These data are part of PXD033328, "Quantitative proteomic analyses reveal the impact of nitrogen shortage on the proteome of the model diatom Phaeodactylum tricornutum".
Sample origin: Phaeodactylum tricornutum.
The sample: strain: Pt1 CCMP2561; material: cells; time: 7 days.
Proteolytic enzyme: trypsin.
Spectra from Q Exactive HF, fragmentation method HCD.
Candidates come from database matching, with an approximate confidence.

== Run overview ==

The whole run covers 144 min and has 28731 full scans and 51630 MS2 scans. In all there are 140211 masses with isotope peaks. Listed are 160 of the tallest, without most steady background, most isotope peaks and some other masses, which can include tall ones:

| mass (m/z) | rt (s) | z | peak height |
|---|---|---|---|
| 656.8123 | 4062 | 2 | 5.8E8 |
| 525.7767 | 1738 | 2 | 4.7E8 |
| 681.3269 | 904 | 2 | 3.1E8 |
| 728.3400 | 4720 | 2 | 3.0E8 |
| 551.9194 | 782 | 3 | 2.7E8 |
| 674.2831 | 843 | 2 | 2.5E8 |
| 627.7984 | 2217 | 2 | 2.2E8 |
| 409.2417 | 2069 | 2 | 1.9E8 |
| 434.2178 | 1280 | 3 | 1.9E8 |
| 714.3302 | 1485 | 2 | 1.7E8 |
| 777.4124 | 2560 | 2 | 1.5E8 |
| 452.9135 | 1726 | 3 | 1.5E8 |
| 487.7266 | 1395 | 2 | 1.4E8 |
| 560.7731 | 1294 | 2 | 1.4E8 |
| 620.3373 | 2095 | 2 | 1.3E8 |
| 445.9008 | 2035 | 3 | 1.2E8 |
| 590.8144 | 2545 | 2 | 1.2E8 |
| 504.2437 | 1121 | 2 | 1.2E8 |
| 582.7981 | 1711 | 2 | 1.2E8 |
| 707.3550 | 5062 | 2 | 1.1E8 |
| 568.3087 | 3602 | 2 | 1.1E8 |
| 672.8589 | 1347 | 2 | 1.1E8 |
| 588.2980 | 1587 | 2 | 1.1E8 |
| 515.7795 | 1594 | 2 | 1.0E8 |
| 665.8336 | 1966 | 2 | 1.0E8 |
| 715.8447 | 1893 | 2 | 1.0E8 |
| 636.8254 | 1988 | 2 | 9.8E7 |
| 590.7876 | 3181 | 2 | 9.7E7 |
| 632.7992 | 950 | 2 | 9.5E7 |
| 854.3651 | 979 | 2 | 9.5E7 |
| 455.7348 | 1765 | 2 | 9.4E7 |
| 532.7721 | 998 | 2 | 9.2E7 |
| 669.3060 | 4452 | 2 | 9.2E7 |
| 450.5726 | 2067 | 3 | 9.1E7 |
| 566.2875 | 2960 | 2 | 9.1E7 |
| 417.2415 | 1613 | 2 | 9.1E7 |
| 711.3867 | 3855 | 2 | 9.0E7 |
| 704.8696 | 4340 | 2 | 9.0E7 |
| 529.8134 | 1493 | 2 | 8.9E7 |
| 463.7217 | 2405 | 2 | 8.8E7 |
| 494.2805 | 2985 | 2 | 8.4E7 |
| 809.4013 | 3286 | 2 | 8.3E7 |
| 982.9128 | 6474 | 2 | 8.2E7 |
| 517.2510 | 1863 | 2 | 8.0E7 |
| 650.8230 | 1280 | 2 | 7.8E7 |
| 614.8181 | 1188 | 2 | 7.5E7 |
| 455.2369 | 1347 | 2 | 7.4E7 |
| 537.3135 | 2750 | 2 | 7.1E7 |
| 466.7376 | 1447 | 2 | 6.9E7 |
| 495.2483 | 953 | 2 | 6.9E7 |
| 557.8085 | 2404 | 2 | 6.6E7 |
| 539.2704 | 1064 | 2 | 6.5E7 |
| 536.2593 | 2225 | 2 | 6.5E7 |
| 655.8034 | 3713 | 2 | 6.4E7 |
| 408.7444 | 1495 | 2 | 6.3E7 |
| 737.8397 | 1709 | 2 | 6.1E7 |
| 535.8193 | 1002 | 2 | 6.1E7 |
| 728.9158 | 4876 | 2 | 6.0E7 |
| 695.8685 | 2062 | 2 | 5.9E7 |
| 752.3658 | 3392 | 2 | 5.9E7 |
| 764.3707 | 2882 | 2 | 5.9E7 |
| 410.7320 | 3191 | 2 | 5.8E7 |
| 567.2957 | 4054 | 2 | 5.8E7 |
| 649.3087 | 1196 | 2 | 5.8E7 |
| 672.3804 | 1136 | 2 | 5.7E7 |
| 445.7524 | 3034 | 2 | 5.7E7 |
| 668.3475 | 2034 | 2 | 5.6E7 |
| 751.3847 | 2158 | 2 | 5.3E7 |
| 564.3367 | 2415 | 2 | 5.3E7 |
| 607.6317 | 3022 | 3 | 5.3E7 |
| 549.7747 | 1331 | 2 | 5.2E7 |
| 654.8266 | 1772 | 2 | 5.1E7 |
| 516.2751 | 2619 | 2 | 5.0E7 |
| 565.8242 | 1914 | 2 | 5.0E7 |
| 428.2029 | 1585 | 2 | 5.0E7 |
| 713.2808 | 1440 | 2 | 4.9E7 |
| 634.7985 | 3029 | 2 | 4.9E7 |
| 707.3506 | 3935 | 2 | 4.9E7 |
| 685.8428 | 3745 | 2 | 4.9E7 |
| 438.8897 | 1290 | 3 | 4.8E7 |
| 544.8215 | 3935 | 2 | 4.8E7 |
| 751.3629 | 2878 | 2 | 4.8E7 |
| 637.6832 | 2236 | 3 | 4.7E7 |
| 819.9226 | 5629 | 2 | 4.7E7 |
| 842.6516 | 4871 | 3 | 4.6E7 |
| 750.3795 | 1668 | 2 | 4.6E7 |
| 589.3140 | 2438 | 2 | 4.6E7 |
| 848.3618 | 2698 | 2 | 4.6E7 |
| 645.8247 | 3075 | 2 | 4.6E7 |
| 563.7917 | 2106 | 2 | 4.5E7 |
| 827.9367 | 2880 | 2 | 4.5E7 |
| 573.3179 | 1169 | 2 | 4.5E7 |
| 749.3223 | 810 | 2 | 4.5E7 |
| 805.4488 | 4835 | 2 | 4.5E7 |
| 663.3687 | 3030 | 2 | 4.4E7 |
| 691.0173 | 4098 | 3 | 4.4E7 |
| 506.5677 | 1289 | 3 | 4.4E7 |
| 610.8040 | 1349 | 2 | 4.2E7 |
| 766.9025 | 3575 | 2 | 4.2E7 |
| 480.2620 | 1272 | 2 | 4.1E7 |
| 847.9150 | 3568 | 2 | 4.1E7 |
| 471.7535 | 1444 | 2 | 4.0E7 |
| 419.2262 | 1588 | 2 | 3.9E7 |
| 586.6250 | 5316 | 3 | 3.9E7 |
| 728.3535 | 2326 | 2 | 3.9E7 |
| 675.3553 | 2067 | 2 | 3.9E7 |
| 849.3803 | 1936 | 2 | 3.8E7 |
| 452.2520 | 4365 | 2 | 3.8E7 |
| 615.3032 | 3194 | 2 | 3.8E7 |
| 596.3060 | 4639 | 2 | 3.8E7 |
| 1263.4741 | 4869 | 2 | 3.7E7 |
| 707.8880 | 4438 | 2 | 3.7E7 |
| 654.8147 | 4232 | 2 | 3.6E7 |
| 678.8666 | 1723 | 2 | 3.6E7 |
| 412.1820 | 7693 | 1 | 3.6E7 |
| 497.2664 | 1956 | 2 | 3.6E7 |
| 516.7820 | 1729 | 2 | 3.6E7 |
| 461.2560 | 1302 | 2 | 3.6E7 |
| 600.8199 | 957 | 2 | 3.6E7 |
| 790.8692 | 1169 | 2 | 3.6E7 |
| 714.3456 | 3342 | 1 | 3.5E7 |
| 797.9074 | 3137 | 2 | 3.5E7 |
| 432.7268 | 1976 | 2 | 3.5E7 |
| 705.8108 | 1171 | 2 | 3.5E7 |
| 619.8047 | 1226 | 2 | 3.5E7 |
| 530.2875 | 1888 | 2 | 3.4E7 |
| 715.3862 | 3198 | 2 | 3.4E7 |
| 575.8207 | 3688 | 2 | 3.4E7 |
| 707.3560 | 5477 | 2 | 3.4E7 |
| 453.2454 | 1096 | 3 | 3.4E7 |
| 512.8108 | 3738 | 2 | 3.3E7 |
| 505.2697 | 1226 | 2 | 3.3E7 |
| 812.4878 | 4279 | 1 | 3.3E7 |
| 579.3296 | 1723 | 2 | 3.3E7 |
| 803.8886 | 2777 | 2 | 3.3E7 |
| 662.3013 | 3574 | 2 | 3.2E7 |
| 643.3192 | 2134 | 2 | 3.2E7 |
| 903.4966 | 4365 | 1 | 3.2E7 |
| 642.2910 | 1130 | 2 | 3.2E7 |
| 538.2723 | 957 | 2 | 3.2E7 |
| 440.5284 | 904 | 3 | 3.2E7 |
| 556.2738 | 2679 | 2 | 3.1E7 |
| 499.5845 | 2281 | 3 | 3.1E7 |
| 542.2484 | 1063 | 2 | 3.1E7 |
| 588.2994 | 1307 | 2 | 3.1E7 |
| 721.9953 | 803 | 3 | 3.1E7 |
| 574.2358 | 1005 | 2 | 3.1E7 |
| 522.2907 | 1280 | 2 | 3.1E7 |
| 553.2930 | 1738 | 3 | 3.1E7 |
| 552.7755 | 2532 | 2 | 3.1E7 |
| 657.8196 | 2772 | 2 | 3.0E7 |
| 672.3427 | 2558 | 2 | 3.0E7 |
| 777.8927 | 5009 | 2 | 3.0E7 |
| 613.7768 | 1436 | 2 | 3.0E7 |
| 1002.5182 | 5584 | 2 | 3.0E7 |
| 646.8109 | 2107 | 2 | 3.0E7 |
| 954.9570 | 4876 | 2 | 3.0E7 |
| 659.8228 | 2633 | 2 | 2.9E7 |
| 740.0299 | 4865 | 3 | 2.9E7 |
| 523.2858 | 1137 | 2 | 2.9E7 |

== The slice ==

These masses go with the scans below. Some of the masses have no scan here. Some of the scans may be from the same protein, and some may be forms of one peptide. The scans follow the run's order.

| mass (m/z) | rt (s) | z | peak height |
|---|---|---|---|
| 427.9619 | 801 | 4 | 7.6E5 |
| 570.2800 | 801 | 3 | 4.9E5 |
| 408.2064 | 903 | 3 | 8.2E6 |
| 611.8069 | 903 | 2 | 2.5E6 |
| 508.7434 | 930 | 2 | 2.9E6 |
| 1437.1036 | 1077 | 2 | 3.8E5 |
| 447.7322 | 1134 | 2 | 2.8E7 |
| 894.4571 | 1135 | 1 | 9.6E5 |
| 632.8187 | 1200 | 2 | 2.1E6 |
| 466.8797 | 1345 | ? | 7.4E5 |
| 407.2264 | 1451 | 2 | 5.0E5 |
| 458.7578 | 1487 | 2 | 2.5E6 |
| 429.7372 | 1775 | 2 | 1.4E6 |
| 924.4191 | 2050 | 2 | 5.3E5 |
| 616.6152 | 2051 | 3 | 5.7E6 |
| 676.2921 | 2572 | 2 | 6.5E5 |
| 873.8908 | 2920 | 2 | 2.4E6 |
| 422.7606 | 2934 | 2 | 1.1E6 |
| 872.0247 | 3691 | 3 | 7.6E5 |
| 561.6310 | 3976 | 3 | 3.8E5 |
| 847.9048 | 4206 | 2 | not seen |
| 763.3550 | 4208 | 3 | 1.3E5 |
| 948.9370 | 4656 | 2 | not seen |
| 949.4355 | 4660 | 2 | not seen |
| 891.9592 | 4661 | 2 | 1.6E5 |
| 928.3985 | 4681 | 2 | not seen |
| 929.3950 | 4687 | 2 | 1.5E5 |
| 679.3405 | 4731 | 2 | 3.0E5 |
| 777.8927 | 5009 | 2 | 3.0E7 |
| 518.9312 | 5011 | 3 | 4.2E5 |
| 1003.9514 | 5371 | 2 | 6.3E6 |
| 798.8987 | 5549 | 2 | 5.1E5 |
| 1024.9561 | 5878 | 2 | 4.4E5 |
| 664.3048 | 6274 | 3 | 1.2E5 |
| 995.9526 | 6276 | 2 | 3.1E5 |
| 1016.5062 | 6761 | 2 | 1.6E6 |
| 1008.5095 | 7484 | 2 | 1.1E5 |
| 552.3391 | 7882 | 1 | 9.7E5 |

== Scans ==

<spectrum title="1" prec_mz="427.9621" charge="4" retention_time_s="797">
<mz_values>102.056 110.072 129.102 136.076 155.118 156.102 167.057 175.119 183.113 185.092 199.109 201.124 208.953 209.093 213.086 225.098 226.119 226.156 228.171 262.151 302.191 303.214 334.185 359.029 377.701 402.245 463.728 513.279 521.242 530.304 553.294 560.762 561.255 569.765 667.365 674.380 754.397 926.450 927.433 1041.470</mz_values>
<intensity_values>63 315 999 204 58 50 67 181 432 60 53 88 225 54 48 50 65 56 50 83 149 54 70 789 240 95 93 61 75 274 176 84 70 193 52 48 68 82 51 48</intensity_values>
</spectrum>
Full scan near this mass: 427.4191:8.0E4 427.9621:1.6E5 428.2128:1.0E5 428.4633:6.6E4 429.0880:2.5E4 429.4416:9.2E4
Leading candidate: EVVKDPDGDSHQNIR, 0.99
Peak annotations: {"a1": 102.056, "imm. H": 110.072, "y1": 175.119, "a2": 201.124, "y5++": 334.185, "y6++": 377.701, "y3": 402.245, "y8++": 463.728, "y4-NH3": 513.279, "y9++": 521.242, "y4": 530.304, "b5-H2O": 553.294, "y10-H2O++": 560.762, "y10-NH3++": 561.255, "y10++": 569.765, "y5": 667.365, "y6": 754.397, "y8": 926.450, "y9": 1041.470}

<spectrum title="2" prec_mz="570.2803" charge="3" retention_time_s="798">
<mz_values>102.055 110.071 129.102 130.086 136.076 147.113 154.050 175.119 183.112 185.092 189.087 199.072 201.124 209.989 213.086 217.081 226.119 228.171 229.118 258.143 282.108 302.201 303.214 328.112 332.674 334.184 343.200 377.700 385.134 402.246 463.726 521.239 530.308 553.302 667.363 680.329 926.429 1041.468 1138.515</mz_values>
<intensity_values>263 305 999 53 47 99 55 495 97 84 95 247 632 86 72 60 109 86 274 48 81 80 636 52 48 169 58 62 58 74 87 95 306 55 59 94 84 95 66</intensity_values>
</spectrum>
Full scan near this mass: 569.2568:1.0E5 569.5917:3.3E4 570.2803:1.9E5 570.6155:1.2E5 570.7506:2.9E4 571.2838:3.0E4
Same neutral mass as scan 1, at another charge and at about the same time. Recurring here: scan 1's y3, y4, y5, y5++, y6++, y8++, y9 and y9++.
Leading candidate: EVVKDPDGDSHQNIR, 0.99
Peak annotations: {"a1": 102.055, "imm. H": 110.071, "y1": 175.119, "int(DP-CO)": 185.092, "a2": 201.124, "int(DP)": 213.086, "int(VK)": 228.171, "b2": 229.118, "int(DPD)": 328.112, "y5++": 334.184, "int(VKD)": 343.200, "y6++": 377.700, "int(DPDG)": 385.134, "y3": 402.246, "y8++": 463.726, "y9++": 521.239, "y4": 530.308, "b5-H2O": 553.302, "y5": 667.363, "y9": 1041.468, "y10": 1138.515}

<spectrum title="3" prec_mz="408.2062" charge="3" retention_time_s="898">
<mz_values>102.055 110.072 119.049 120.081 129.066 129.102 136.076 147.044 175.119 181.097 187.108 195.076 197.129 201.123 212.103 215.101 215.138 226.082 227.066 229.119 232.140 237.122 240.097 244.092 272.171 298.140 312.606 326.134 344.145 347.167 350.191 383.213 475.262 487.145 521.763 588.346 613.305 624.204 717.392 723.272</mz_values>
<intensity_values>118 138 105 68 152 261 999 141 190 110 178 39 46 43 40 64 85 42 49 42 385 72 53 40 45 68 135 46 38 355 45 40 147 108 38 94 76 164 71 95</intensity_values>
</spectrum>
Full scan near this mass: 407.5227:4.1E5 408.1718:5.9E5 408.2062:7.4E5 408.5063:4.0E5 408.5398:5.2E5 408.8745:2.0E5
Leading candidate: YQDVEIKN[Deamidated]GR, 0.99
Peak annotations: {"imm. E": 102.055, "imm. Y": 136.076, "y1": 175.119, "int(DV-CO)": 187.108, "int(VE-CO)": 201.123, "int(DV)": 215.101, "int(VE)": 229.119, "y2": 232.140, "int(QD)": 244.092, "int(DVE-H2O)": 326.134, "int(DVE)": 344.145, "y3": 347.167, "y6-H2O++": 350.191, "y4": 475.262, "y9-NH3++": 521.763, "y5": 588.346, "y6": 717.392}

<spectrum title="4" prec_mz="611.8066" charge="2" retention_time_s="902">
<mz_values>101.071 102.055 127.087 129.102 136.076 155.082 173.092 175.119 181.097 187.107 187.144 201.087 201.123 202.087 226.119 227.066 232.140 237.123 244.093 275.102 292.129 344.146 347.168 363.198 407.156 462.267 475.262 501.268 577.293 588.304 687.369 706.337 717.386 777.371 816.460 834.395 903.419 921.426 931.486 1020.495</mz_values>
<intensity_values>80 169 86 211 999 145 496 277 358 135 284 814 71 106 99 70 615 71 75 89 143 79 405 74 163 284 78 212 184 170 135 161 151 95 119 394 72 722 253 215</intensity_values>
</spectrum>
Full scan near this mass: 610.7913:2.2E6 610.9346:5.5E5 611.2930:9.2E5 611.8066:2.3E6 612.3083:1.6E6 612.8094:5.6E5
Same neutral mass as scan 3, at another charge and at about the same time. Shared peaks include that scan's y1, y2, y3, y4 and y6.
Leading candidate: YQDVEIKN[Deamidated]GR, 0.99
Peak annotations: {"imm. Q": 101.071, "imm. E": 102.055, "imm. Y": 136.076, "y1": 175.119, "y2": 232.140, "b2-NH3": 275.102, "b2": 292.129, "int(DVE)": 344.146, "y3": 347.168, "b3": 407.156, "y4": 475.262, "y6": 717.386, "y7": 816.460, "y8": 931.486}

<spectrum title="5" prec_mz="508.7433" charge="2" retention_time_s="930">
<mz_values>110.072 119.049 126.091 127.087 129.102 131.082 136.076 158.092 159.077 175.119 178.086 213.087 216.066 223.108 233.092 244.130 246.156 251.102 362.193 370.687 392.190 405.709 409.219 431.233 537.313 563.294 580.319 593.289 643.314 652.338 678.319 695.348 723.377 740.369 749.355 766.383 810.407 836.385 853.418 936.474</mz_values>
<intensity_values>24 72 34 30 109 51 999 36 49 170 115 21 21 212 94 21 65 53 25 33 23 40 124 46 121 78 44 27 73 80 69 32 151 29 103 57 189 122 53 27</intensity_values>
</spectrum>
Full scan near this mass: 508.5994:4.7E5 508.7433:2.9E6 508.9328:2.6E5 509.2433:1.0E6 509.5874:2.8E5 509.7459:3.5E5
Leading candidate: YSADK[Carbamyl]YAR, 0.85
Peak annotations: {"int(SA-CO)": 131.082, "imm. Y": 136.076, "y1-NH3": 158.092, "int(SA)": 159.077, "y1": 175.119, "a2": 223.108, "b2-H2O": 233.092, "y2": 246.156, "b2": 251.102, "y3-NH3": 392.190, "y3": 409.219, "y4-NH3": 563.294, "y4": 580.319, "y5-NH3": 678.319, "y5": 695.348, "y6-NH3": 749.355, "y6": 766.383, "y7-NH3": 836.385, "y7": 853.418}

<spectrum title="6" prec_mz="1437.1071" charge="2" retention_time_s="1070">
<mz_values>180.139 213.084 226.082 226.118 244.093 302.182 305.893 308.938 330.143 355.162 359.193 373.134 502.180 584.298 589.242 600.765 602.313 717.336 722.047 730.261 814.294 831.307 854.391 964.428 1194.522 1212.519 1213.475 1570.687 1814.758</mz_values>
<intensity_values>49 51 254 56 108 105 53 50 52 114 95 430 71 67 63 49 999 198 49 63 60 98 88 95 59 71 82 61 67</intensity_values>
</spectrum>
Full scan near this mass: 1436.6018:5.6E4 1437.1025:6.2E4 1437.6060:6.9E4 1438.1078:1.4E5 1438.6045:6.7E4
Leading candidate: no peptide assigned

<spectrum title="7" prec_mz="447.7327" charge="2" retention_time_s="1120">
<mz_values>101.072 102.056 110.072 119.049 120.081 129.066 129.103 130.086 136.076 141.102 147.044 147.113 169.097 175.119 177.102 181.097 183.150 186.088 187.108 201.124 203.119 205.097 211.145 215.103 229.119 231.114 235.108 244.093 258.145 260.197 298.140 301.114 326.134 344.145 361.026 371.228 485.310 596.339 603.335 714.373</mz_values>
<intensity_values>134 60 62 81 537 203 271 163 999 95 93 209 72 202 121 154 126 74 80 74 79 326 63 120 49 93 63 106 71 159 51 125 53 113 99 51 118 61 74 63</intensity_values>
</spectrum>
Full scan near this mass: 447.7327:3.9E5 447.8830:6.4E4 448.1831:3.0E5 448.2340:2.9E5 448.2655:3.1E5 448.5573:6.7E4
Leading candidate: YQDVEIK, 0.95
Peak annotations: {"imm. Q": 101.072, "imm. E": 102.056, "y1-H2O": 129.103, "y1-NH3": 130.086, "imm. Y": 136.076, "y1": 147.113, "y2": 260.197, "int(DVE-H2O)": 326.134, "int(DVE)": 344.145, "y3-H2O": 371.228, "y5": 603.335, "y6-NH3": 714.373}

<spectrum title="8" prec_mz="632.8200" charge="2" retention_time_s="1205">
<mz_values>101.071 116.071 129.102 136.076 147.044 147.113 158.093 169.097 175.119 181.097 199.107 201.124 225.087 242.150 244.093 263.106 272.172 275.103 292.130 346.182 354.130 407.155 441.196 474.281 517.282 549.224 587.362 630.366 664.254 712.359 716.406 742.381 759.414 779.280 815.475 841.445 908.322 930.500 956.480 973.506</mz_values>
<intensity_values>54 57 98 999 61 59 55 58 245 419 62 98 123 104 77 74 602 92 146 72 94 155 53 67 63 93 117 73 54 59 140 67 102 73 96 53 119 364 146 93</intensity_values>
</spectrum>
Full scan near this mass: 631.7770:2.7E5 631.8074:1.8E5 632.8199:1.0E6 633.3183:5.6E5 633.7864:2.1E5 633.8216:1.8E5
Compared with scan 4, the neutral mass is about 42.03 Da heavier. The peaks in common include that scan's b2, b3 and y1. Shifted by that mass: scan 4's y4 to 517.282, y6 to 759.414, y8 to 973.506.
Leading candidate: YQDVEIK[Carbamyl]NGR, 0.75
Peak annotations: {"imm. Q": 101.071, "imm. Y": 136.076, "y1-NH3": 158.093, "y1": 175.119, "int(QD)": 244.093, "b2-NH3": 275.103, "b2": 292.130, "y3": 346.182, "b3": 407.155, "y4": 517.282, "y5": 630.366, "y6-NH3": 742.381, "y6": 759.414, "y7-NH3": 841.445, "y8-NH3": 956.480, "y8": 973.506}

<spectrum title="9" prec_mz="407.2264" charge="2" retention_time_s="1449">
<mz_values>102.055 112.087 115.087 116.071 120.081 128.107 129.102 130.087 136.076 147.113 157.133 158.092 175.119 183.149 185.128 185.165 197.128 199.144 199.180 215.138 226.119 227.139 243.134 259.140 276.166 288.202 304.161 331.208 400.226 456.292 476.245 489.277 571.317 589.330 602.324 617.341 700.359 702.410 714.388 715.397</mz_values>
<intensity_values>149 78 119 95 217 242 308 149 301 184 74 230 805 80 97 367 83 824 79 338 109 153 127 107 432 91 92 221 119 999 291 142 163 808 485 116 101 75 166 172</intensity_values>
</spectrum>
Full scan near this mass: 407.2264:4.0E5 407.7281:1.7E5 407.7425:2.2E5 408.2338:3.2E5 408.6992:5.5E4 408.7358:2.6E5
Leading candidate: LEDPIAR, 0.95
Peak annotations: {"imm. E": 102.055, "imm. R-NH3": 112.087, "y1-NH3": 158.092, "y1": 175.119, "a2": 215.138, "b2": 243.134, "y4": 456.292, "y5": 571.317, "y6": 700.359}

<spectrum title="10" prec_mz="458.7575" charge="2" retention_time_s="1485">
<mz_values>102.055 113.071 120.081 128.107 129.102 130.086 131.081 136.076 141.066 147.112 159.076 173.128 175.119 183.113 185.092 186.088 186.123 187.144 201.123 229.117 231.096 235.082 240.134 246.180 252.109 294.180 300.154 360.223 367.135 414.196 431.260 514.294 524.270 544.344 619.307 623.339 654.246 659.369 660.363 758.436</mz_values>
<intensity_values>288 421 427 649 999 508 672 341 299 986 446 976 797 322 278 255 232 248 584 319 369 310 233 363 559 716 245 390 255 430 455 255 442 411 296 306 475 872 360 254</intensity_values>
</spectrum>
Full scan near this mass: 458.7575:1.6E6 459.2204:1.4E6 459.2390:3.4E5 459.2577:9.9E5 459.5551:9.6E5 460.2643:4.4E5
Leading candidate: GTVDLANVK, 0.99
Peak annotations: {"y1-H2O": 129.102, "y1-NH3": 130.086, "a2": 131.081, "b2-H2O": 141.066, "y1": 147.112, "b2": 159.076, "b3-H2O": 240.134, "y2": 246.180, "int(DLA)": 300.154, "y3": 360.223, "int(DLAN)": 414.196, "y4": 431.260, "y5": 544.344, "y6": 659.369, "y7": 758.436}
Probably co-isolated: NHDTGEVVTEFK, charge 3, m/z 459.22; its peaks: b2 252.109, y2 294.180, b3 367.135, y4 524.270, y5 623.339, b6 654.246

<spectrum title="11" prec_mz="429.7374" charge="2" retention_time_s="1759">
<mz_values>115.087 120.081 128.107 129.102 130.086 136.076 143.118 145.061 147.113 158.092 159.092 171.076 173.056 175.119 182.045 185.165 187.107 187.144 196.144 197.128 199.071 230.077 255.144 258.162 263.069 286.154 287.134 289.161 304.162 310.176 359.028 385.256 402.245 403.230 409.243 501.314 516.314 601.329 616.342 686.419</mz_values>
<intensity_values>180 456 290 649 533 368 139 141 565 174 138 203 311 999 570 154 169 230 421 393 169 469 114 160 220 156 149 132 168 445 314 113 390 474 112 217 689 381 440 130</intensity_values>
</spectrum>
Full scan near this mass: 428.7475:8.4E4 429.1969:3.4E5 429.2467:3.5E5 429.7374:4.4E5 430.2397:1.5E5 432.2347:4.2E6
Leading candidate: DGGLLVER, 0.99
Peak annotations: {"a2": 145.061, "y1-NH3": 158.092, "b2": 173.056, "y1": 175.119, "b3": 230.077, "y2-H2O": 286.154, "y2-NH3": 287.134, "y2": 304.162, "y3": 403.230, "y4": 516.314, "y6": 686.419}

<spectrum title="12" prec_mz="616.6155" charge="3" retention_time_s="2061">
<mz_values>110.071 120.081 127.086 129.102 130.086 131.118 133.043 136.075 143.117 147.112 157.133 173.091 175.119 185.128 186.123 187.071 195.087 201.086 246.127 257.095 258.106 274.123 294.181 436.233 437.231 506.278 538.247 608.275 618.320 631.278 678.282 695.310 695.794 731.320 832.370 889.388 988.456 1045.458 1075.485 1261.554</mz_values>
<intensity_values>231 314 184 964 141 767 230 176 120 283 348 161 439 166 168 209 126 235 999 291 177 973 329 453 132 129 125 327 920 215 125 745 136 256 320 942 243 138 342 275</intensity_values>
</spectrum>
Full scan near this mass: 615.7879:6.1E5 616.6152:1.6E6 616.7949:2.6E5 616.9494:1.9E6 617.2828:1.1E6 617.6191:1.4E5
Leading candidate: IC[Carbamidomethyl]IAEGESVGHSGDNFR, 0.99
Peak annotations: {"imm. H": 110.071, "imm. F": 120.081, "imm. C(cam)": 133.043, "int(IA-CO)": 157.133, "int(AE-CO)": 173.091, "y1": 175.119, "int(IA)": 185.128, "int(EG)": 187.071, "int(GH)": 195.087, "int(AE)": 201.086, "a2": 246.127, "int(AEG)": 258.106, "b2": 274.123, "y3": 436.233, "y10++": 538.247, "y5": 608.275, "y12++": 631.278, "y6-NH3": 678.282, "y6": 695.310, "y13++": 695.794, "y14++": 731.320, "y7": 832.370, "y8": 889.388, "y9": 988.456, "y10": 1075.485, "y12": 1261.554}

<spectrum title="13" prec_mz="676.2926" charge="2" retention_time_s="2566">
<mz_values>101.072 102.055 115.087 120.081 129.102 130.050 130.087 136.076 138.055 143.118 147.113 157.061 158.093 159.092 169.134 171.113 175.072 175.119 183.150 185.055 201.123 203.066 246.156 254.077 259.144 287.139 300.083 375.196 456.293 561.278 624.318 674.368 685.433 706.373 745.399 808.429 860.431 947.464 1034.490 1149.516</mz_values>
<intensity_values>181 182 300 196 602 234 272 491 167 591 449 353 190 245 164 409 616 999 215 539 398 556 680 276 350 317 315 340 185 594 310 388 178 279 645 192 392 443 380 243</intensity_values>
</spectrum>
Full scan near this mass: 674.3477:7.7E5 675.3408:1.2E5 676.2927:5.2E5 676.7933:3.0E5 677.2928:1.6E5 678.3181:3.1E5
Leading candidate: DSDSSDALWEAR, 0.99
Peak annotations: {"imm. E": 102.055, "y1-NH3": 158.093, "imm. W": 159.092, "a2": 175.072, "y1": 175.119, "b2-H2O": 185.055, "b2": 203.066, "y2": 246.156, "b3-H2O": 300.083, "y3": 375.196, "y4": 561.278, "y5": 674.368, "y6": 745.399, "y7": 860.431, "y8": 947.464, "y9": 1034.490, "y10": 1149.516}

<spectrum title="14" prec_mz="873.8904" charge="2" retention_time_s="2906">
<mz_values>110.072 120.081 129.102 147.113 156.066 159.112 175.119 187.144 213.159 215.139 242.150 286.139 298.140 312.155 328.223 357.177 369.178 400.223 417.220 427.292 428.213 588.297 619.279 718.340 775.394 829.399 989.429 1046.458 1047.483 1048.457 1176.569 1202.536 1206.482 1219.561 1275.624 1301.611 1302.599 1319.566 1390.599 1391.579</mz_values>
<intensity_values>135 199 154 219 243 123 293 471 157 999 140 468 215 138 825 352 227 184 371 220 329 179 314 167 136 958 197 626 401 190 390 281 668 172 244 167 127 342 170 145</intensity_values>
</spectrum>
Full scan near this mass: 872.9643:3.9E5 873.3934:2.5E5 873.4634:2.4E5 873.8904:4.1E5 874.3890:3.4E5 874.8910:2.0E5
Leading candidate: [Carbamyl]-VVDAGMPQLSM[Oxidation]HSC[Carbamidomethyl]R, 0.20 or [Carbamyl]-VVDAGM[Oxidation]PQLSMHSC[Carbamidomethyl]R, 0.15
Peak annotations (top candidate): {"imm. H": 110.072, "y1": 175.119, "b2": 242.150, "b3": 357.177, "b4": 428.213, "y11": 1319.566, "y12": 1390.599}

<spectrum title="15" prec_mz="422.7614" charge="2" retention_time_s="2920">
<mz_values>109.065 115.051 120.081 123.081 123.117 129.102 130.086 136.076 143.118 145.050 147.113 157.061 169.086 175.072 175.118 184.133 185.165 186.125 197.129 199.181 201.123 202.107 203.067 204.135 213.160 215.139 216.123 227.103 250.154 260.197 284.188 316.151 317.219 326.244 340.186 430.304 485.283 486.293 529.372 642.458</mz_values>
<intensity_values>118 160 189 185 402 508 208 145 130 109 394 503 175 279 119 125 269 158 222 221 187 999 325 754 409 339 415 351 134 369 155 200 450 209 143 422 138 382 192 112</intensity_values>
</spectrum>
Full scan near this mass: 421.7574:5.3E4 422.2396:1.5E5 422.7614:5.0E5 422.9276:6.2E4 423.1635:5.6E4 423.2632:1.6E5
Leading candidate: SDLVLLGK, 0.99
Peak annotations: {"y1-H2O": 129.102, "y1-NH3": 130.086, "y1": 147.113, "a2": 175.072, "y2-H2O": 186.125, "b2": 203.067, "y2": 204.135, "b3": 316.151, "y3": 317.219, "int(LVL)": 326.244, "y4": 430.304, "y5": 529.372, "y6": 642.458}

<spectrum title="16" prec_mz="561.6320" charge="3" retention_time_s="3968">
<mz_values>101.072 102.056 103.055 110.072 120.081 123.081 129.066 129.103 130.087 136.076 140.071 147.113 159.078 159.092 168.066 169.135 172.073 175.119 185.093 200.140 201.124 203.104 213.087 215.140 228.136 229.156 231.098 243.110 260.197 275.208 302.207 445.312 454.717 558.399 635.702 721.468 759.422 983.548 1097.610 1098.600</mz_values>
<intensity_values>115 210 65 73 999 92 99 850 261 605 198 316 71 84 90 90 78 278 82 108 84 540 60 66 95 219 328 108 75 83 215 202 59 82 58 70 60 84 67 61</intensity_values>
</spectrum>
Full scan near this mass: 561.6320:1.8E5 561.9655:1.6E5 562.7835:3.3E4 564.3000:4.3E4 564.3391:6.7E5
Leading candidate: TEAGNLNFDYLGLKK, 0.99
Peak annotations: {"int(AG-CO)": 101.072, "imm. E": 102.056, "imm. F": 120.081, "int(AG)": 129.066, "y1-H2O": 129.103, "y1-NH3": 130.087, "imm. Y": 136.076, "y1": 147.113, "int(GN)": 172.073, "int(NL-CO)": 200.140, "a2": 203.104, "b2-H2O": 213.087, "int(NL)": 228.136, "b2": 231.098, "int(AGN)": 243.110, "y2": 275.208, "y4": 445.312, "y5": 558.399, "y6": 721.468, "y8": 983.548, "y9": 1097.610}

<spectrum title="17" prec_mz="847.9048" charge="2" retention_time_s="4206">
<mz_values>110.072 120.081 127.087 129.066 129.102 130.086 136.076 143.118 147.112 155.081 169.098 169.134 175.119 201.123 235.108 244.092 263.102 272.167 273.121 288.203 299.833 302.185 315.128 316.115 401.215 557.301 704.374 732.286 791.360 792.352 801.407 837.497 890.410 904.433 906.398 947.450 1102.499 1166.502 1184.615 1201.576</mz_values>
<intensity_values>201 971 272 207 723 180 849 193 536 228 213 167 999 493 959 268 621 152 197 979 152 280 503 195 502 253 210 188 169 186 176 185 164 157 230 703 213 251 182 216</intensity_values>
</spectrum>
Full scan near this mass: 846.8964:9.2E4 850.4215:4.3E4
Leading candidate: AGADIVM[Oxidation]LDNFEPER with an M+2 precursor, 0.99
Peak annotations: {"imm. F": 120.081, "b2": 129.066, "y1": 175.119, "int(GAD)": 244.092, "b4": 315.128, "y3": 401.215, "y6": 791.360, "y7": 906.398, "y9": 1166.502, "y10-CH4SO": 1201.576}

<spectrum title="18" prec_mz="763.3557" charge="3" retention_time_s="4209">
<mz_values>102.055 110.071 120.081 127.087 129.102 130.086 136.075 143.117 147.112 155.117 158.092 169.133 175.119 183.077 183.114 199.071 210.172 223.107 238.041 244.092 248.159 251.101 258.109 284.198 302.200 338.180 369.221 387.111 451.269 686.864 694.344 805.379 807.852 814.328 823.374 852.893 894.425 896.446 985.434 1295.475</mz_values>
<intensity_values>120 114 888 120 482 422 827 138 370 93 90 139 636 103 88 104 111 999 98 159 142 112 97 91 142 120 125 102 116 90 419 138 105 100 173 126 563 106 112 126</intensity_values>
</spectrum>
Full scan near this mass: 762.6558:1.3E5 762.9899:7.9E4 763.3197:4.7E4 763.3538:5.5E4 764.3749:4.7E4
Leading candidate: no reliable match

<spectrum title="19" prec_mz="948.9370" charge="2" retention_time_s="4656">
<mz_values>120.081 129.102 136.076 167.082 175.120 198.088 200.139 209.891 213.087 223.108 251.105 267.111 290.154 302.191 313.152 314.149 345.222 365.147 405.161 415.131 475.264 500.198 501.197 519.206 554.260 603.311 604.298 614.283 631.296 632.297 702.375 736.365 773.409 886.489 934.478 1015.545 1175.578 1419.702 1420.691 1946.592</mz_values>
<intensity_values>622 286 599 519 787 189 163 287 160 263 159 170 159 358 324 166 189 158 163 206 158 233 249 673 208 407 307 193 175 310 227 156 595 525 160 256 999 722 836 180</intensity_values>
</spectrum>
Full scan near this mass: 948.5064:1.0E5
Leading candidate: QSM[Oxidation]NPFC[Carbamidomethyl]EIAVEEAVR with an M+1 precursor, 0.95
Peak annotations: {"imm. F": 120.081, "y1": 175.120, "b2-H2O": 198.088, "y3": 345.222, "int(PFC[Carbamidomethyl])": 405.161, "int(NPFC[Carbamidomethyl])": 519.206, "y5": 603.311, "y6": 702.375, "y7": 773.409, "y8": 886.489, "y9": 1015.545, "y10": 1175.578, "y12": 1419.702}

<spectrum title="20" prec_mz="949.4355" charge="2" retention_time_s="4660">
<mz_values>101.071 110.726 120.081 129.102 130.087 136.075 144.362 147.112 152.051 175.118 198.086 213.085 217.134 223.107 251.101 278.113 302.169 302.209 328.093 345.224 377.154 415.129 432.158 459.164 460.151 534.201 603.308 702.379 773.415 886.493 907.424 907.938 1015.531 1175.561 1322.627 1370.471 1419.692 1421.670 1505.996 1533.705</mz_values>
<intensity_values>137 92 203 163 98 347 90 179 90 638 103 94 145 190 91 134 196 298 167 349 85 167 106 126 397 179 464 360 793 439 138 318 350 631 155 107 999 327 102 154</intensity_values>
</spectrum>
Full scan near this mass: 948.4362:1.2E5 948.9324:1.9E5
Leading candidate: QSM[Oxidation]NPFC[Carbamidomethyl]EIAVEEAVR with an M+2 precursor, 0.99
Peak annotations: {"a1": 101.071, "imm. F": 120.081, "y1": 175.118, "b2-H2O": 198.086, "y3": 345.224, "b4-H2O": 459.164, "b4-NH3": 460.151, "int(PFC[Carbamidomethyl]E)": 534.201, "y5": 603.308, "y6": 702.379, "y7": 773.415, "y8": 886.493, "y9": 1015.531, "y10": 1175.561, "y11": 1322.627, "y12": 1419.692}

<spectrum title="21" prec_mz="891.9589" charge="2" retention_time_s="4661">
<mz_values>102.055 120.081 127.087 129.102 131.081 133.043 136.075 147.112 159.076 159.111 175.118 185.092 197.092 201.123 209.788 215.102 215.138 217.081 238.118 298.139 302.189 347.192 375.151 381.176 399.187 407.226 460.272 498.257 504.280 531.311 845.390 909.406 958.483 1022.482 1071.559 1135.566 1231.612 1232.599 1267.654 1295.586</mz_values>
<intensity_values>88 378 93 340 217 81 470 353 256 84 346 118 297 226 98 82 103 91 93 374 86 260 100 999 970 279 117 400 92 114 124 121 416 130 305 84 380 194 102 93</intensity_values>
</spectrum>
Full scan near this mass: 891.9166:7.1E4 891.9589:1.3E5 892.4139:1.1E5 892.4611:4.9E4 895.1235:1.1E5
Leading candidate: [Acetyl]-TATTVASSSQYLALAEK, 0.90
Peak annotations: {"imm. E": 102.055, "y1-H2O": 129.102, "imm. Y": 136.075, "y1": 147.112, "b2-H2O": 197.092, "b2": 215.102, "b3-H2O": 298.139, "y3": 347.192, "b4-H2O": 399.187, "y4": 460.272, "b5-H2O": 498.257, "y5": 531.311, "y12": 1267.654}

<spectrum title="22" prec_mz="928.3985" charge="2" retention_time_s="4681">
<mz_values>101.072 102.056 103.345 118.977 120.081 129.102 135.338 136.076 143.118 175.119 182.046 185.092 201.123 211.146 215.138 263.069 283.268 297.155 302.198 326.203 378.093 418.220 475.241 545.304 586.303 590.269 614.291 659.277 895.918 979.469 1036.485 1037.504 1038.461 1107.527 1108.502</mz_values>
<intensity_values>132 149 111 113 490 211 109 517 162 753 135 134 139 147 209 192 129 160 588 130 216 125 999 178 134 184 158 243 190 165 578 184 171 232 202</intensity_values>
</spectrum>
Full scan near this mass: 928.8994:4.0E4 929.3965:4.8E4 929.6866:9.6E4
Leading candidate: EIDM[Oxidation]DEAGFELDGWGR, 0.90
Peak annotations: {"a1": 102.056, "imm. F": 120.081, "y1": 175.119, "a2": 215.138, "int(DM[Oxidation])": 263.069, "y3": 418.220, "y4": 475.241, "y5": 590.269, "y8": 979.469, "y9": 1036.485, "y10": 1107.527}

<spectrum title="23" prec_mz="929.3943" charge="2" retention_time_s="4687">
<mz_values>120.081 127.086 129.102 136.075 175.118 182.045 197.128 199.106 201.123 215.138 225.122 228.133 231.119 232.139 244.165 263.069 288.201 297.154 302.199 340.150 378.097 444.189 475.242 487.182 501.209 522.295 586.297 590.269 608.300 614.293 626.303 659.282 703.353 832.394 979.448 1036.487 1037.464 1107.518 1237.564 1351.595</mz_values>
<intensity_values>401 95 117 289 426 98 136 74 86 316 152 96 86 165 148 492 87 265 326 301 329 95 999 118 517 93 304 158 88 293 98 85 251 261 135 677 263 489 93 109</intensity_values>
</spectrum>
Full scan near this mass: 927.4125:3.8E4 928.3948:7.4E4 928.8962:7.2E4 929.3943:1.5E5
Leading candidate: EIDM[Oxidation]DEAGFELDGWGR with an M+2 precursor, 0.99
Peak annotations: {"imm. F": 120.081, "y1": 175.118, "a2": 215.138, "b2-H2O": 225.122, "y2": 232.139, "int(DM[Oxidation])": 263.069, "b3-H2O": 340.150, "int(DM[Oxidation]D)": 378.097, "y4": 475.242, "b4-H2O": 487.182, "y5": 590.269, "y6": 703.353, "y7": 832.394, "y8": 979.448, "y9": 1036.487, "y10": 1107.518, "y12": 1351.595}

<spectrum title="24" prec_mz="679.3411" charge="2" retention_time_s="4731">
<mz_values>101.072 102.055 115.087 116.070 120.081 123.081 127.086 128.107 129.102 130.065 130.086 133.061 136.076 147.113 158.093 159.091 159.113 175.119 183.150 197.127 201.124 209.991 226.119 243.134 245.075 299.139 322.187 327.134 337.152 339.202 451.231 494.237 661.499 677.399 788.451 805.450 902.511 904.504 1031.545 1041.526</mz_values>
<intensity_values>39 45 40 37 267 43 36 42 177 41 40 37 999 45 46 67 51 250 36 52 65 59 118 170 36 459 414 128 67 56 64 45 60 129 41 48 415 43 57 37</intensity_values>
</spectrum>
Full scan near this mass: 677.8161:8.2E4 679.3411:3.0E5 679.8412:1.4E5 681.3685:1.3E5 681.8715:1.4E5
Leading candidate: YYEPQLLEFR, 0.99
Peak annotations: {"imm. Q": 101.072, "imm. E": 102.055, "imm. F": 120.081, "imm. Y": 136.076, "y1-NH3": 158.093, "y1": 175.119, "int(PQ)": 226.119, "int(LE)": 243.134, "a2": 299.139, "y2": 322.187, "b2": 327.134, "y5++": 339.202, "y3": 451.231, "y5": 677.399, "y6": 805.450, "y7": 902.511, "y8": 1031.545}

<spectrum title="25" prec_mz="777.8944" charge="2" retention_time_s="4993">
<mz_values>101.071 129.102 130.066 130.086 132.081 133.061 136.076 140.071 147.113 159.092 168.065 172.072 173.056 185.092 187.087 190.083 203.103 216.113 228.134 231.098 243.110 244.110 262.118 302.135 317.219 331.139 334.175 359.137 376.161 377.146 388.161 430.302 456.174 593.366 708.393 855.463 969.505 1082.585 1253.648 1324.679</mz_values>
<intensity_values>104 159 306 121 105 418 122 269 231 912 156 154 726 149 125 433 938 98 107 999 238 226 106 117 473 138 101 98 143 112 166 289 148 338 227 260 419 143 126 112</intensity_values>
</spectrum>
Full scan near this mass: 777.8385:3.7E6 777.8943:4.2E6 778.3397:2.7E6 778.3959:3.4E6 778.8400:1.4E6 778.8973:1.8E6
Compared with scan 16, the neutral mass is about 128.10 Da lighter. Shared peaks include that scan's b2 and y1. Moved by the same mass: that scan's y4 to 317.219 (y3 here), y5 to 430.302 (y4 here), y6 to 593.366 (y5 here), y8 to 855.463 (y7 here), y9 to 969.505 (y8 here).
Leading candidate: TEAGNLNFDYLGLK, 0.99
Peak annotations: {"y1-H2O": 129.102, "y1-NH3": 130.086, "imm. Y": 136.076, "y1": 147.113, "int(GN)": 172.072, "a2": 203.103, "int(NL)": 228.134, "b2": 231.098, "int(AGN)": 243.110, "int(NF)": 262.118, "b3": 302.135, "y3": 317.219, "int(YLG)": 334.175, "int(NFD)": 377.146, "y4": 430.302, "b5-NH3": 456.174, "y5": 593.366, "y6": 708.393, "y7": 855.463, "y8": 969.505, "y9": 1082.585, "y11": 1253.648}

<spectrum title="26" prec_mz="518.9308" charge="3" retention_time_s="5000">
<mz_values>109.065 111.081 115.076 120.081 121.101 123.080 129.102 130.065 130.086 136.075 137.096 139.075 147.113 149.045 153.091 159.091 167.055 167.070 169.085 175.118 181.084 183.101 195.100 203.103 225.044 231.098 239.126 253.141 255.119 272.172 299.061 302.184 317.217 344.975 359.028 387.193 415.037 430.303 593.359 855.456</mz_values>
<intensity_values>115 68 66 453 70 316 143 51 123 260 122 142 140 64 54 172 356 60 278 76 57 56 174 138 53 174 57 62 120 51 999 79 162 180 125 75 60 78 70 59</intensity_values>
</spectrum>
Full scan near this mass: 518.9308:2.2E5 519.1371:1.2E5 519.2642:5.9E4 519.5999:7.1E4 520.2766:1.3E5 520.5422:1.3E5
The same neutral mass as scan 25, at another charge and at about the same time. The peaks in common include scan 25's b2, y1, y3, y4, y5 and y7.
Leading candidate: TEAGNLNFDYLGLK, 0.90
Peak annotations: {"imm. F": 120.081, "y1-H2O": 129.102, "y1-NH3": 130.086, "imm. Y": 136.075, "y1": 147.113, "a2": 203.103, "b2": 231.098, "y3": 317.217, "y4": 430.303, "y5": 593.359, "y7": 855.456}

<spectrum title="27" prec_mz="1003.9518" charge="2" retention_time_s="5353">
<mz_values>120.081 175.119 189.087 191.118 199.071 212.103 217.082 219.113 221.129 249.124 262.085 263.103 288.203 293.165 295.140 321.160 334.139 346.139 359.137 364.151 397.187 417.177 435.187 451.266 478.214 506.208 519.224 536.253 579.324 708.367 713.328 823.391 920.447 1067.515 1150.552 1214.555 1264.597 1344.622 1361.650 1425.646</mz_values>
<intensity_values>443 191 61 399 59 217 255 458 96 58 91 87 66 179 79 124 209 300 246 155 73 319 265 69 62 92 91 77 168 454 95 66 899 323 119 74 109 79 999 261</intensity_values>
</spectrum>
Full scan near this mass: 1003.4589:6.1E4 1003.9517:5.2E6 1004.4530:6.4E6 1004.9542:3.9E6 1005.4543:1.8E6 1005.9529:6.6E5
Leading candidate: AFDTFPNM[Oxidation]FPDEQYLR, 0.99
Peak annotations: {"imm. F": 120.081, "y1": 175.119, "int(DT-CO)": 189.087, "a2": 191.118, "int(DT-H2O)": 199.071, "int(PN)": 212.103, "int(DT)": 217.082, "b2": 219.113, "int(TF-CO)": 221.129, "int(TF)": 249.124, "int(NM[Oxidation])": 262.085, "int(FD)": 263.103, "y2": 288.203, "b3": 334.139, "int(FDT-H2O)": 346.139, "int(PNM[Oxidation])": 359.137, "int(FDT)": 364.151, "b4-H2O": 417.177, "b4": 435.187, "y3": 451.266, "int(FPNM[Oxidation])": 506.208, "y4": 579.324, "y5": 708.367, "y11++": 713.328, "y6": 823.391, "y7": 920.447, "y8": 1067.515, "y9-CH4SO": 1150.552, "y9": 1214.555, "y10-CH4SO": 1264.597, "y11-CH4SO": 1361.650, "y11": 1425.646}

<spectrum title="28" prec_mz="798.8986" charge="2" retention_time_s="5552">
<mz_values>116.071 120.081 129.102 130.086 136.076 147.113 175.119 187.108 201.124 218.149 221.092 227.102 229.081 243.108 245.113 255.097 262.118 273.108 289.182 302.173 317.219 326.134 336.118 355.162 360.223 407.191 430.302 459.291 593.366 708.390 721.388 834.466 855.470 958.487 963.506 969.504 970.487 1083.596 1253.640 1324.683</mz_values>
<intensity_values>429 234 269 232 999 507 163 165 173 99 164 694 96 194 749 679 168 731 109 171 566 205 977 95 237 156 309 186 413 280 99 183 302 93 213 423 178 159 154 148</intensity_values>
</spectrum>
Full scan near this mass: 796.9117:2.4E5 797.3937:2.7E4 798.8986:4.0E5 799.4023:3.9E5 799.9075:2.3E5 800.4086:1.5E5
Compared with scan 25, this peptide measures about 42.01 Da heavier. The peaks in common include scan 25's y1, y3, y4, y5, y6, y8 and y11. Shifted by that mass: scan 25's b2 to 273.108.
Leading candidate: [Acetyl]-TEAGNLNFDYLGLK, 0.70
Peak annotations: {"a1": 116.071, "imm. F": 120.081, "y1-H2O": 129.102, "y1-NH3": 130.086, "imm. Y": 136.076, "y1": 147.113, "int(AGN)": 243.108, "a2": 245.113, "b2-H2O": 255.097, "int(NF)": 262.118, "b2": 273.108, "y3": 317.219, "b3-H2O": 326.134, "y4": 430.302, "y5": 593.366, "y6": 708.390, "y8": 969.504, "y11": 1253.640, "y12": 1324.683}

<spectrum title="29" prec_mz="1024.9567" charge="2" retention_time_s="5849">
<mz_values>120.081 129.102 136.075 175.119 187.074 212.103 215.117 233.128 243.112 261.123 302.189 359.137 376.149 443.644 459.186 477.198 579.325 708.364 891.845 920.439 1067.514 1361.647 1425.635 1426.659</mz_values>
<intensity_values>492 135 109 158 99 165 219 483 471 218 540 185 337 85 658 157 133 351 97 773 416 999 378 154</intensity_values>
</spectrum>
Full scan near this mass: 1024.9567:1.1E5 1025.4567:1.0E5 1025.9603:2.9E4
Relative to scan 27, this peptide measures about 42.01 Da heavier. Shared peaks include scan 27's y1, y4, y5, y7, y8 and y11. Shifted by that mass: scan 27's b2 to 261.123, b3 to 376.149, b4 to 477.198.
Leading candidate: [Acetyl]-AFDTFPNM[Oxidation]FPDEQYLR, 0.85
Peak annotations: {"imm. F": 120.081, "imm. Y": 136.075, "y1": 175.119, "int(PN)": 212.103, "a2": 233.128, "b2-H2O": 243.112, "b2": 261.123, "int(PNM[Oxidation])": 359.137, "b3": 376.149, "b4-H2O": 459.186, "b4": 477.198, "y4": 579.325, "y5": 708.364, "y7": 920.439, "y8": 1067.514, "y11-CH4SO": 1361.647, "y11": 1425.635}

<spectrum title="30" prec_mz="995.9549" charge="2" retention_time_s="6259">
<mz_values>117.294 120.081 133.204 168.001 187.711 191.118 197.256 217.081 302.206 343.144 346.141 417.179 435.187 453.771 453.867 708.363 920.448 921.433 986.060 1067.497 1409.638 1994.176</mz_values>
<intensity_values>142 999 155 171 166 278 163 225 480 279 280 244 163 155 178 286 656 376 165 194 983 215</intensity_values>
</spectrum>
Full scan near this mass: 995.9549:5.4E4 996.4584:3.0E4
Relative to scan 27, the neutral mass is about 15.99 Da lighter. Recurring here: scan 27's b4, y5, y7 and y8. Shifted by that mass: scan 27's y11 to 1409.638.
Leading candidate: AFDTFPNMFPDEQYLR, 0.90
Peak annotations: {"imm. F": 120.081, "a2": 191.118, "int(DT)": 217.081, "int(PNM)": 343.144, "b4-H2O": 417.179, "b4": 435.187, "y5": 708.363, "y7": 920.448, "y8": 1067.497, "y11": 1409.638}

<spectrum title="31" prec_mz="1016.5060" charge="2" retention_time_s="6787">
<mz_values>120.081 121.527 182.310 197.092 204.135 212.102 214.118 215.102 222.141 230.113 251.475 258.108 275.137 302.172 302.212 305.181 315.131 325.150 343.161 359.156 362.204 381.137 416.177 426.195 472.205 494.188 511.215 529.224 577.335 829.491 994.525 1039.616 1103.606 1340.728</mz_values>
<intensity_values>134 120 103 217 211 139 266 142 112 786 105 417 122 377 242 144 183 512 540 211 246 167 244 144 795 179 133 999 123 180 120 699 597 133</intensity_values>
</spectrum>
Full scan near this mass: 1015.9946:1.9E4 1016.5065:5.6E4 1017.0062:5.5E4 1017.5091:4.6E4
Leading candidate: [Acetyl]-ATQEGVWDPLGLM[Oxidation]TLGTGK, 0.40
Peak annotations: {"b2-H2O": 197.092, "y2": 204.135, "int(TQ-H2O)": 212.102, "b2": 215.102, "int(TQ)": 230.113, "int(QE)": 258.108, "y3": 305.181, "int(QEG)": 315.131, "b3-H2O": 325.150, "b3": 343.161, "int(TQE)": 359.156, "y4": 362.204, "int(TQEG)": 416.177, "b4": 472.205, "b5-H2O": 511.215, "b5": 529.224, "y11-CH4SO": 1039.616, "y11": 1103.606, "y13-CH4SO": 1340.728}

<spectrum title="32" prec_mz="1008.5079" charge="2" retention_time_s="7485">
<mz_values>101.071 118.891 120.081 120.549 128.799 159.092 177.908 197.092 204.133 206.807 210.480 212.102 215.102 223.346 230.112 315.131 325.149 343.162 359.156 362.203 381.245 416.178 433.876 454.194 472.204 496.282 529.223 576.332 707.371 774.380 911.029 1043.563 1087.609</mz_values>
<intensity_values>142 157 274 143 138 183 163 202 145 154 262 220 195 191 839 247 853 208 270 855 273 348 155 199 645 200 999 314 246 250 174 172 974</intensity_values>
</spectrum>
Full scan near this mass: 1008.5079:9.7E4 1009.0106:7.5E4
Leading candidate: [Acetyl]-ATQEGVWDPLGLMTLGTGK, 0.90
Peak annotations: {"imm. Q": 101.071, "imm. W": 159.092, "b2-H2O": 197.092, "y2": 204.133, "int(TQ-H2O)": 212.102, "b2": 215.102, "int(TQ)": 230.112, "int(QEG)": 315.131, "b3-H2O": 325.149, "b3": 343.162, "int(TQE)": 359.156, "y4": 362.203, "int(PLGL)": 381.245, "int(TQEG)": 416.178, "b4-H2O": 454.194, "b4": 472.204, "b5": 529.223, "y6": 576.332, "y7": 707.371, "y11": 1087.609}

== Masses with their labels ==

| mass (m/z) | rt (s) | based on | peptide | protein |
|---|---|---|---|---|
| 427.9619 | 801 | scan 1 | EVVKDPDGDSHQNIR | Uncharacterized protein (B7FR93) |
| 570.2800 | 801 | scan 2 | EVVKDPDGDSHQNIR | Uncharacterized protein (B7FR93) |
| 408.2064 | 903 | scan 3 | YQDVEIKN[Deamidated]GR | Fucoxanthin chlorophyll a/c protein, deviant (B7G3I6) |
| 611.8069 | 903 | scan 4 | YQDVEIKN[Deamidated]GR | Fucoxanthin chlorophyll a/c protein, deviant (B7G3I6) |
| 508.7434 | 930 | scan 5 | YSADK[Carbamyl]YAR | Fucoxanthin chlorophyll a/c protein, deviant (B7G3I6) |
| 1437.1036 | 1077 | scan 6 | unknown | - |
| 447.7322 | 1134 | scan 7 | YQDVEIK | Fucoxanthin chlorophyll a/c protein, deviant (B7G3I6) |
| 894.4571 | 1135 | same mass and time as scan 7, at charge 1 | YQDVEIK | Fucoxanthin chlorophyll a/c protein, deviant (B7G3I6) |
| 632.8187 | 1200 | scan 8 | YQDVEIK[Carbamyl]NGR (uncertain) | Fucoxanthin chlorophyll a/c protein, deviant (B7G3I6), if the peptide is right |
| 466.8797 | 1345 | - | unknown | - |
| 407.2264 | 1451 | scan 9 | LEDPIAR | aspartyl aminopeptidase (B7G0H5) |
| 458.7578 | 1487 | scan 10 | GTVDLANVK | Electron transfer flavoprotein subunit beta (B7FQS4) |
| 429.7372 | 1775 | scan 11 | DGGLLVER | Electron transfer flavoprotein subunit beta (B7FQS4) |
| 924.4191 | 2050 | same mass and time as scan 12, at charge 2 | IC[Carbamidomethyl]IAEGESVGHSGDNFR | Fucoxanthin chlorophyll a/c protein, deviant (B7G3I6) |
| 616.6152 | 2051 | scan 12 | IC[Carbamidomethyl]IAEGESVGHSGDNFR | Fucoxanthin chlorophyll a/c protein, deviant (B7G3I6) |
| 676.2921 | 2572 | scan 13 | DSDSSDALWEAR | Endoplasmic reticulum oxidoreductin 1 (A0A8J9X520) |
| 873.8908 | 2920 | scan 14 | [Carbamyl]-VVDAGMPQLSM[Oxidation]HSC[Carbamidomethyl]R (only a guess) | aspartyl aminopeptidase (B7G0H5), if the peptide is right |
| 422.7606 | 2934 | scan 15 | SDLVLLGK | Electron transfer flavoprotein subunit beta (B7FQS4) |
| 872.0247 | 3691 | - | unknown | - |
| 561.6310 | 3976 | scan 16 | TEAGNLNFDYLGLKK | Fucoxanthin chlorophyll a/c protein, deviant (B7G3I6) |
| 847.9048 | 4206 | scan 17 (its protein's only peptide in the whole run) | AGADIVM[Oxidation]LDNFEPER with an M+2 precursor | Nicotinate-nucleotide pyrophosphorylase [carboxylating] (A0A8J9X801) (rests on one peptide) |
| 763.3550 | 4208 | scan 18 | unknown | - |
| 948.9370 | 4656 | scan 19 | QSM[Oxidation]NPFC[Carbamidomethyl]EIAVEEAVR with an M+1 precursor | Electron transfer flavoprotein subunit beta (B7FQS4) |
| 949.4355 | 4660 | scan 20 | QSM[Oxidation]NPFC[Carbamidomethyl]EIAVEEAVR with an M+2 precursor | Electron transfer flavoprotein subunit beta (B7FQS4) |
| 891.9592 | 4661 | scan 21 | [Acetyl]-TATTVASSSQYLALAEK | aspartyl aminopeptidase (B7G0H5) |
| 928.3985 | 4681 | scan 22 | EIDM[Oxidation]DEAGFELDGWGR | Endoplasmic reticulum oxidoreductin 1 (A0A8J9X520) |
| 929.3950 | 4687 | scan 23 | EIDM[Oxidation]DEAGFELDGWGR with an M+2 precursor | Endoplasmic reticulum oxidoreductin 1 (A0A8J9X520) |
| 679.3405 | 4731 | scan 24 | YYEPQLLEFR | Uncharacterized protein (B7FR93) |
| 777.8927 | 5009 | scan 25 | TEAGNLNFDYLGLK | Fucoxanthin chlorophyll a/c protein, deviant (B7G3I6) |
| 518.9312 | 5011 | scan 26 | TEAGNLNFDYLGLK | Fucoxanthin chlorophyll a/c protein, deviant (B7G3I6) |
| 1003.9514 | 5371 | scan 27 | AFDTFPNM[Oxidation]FPDEQYLR | Fucoxanthin chlorophyll a/c protein, deviant (B7G3I6) |
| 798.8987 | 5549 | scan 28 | [Acetyl]-TEAGNLNFDYLGLK (uncertain) | Fucoxanthin chlorophyll a/c protein, deviant (B7G3I6), if the peptide is right |
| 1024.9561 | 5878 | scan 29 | [Acetyl]-AFDTFPNM[Oxidation]FPDEQYLR | Fucoxanthin chlorophyll a/c protein, deviant (B7G3I6) |
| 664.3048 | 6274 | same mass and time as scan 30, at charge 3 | AFDTFPNMFPDEQYLR | Fucoxanthin chlorophyll a/c protein, deviant (B7G3I6) |
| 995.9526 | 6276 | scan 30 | AFDTFPNMFPDEQYLR | Fucoxanthin chlorophyll a/c protein, deviant (B7G3I6) |
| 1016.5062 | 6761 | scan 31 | [Acetyl]-ATQEGVWDPLGLM[Oxidation]TLGTGK (only a guess) | Fucoxanthin chlorophyll a/c protein, deviant (B7G3I6), if the peptide is right |
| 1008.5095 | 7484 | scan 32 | [Acetyl]-ATQEGVWDPLGLMTLGTGK | Fucoxanthin chlorophyll a/c protein, deviant (B7G3I6) |
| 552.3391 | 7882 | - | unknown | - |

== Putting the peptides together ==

- Scans 1, 2 and 24: 2 peptides of Uncharacterized protein (PHATRDRAFT_31409, B7FR93). These scans cover residues 110-119 and 160-174 of its 211 residues.
- Scans 3, 4, 5, 7, 12, 16, 25, 26, 27, 29, 30 and 32: 8 peptides of Fucoxanthin chlorophyll a/c protein, deviant (PHATRDRAFT_47485, B7G3I6). These scans cover residues 34-68, 130-146, 152-166 and 168-185 of its 235 residues. Scans 8, 28 and 31 may belong here too.
- Scans 9 and 21: 2 peptides of aspartyl aminopeptidase (PHATRDRAFT_27719, B7G0H5). These scans cover residues 2-18 and 183-189 of its 506 residues. Scan 14 may belong here too.
- Scans 10, 11, 15, 19 and 20: 4 peptides of Electron transfer flavoprotein subunit beta (PHATRDRAFT_17860, B7FQS4). These scans cover residues 22-46, 113-120 and 153-160 of its 253 residues.
- Scans 13, 22 and 23: 2 peptides of Endoplasmic reticulum oxidoreductin 1 (PTTT1_LOCUS38371, A0A8J9X520). These scans cover residues 7-22 and 194-205 of its 282 residues.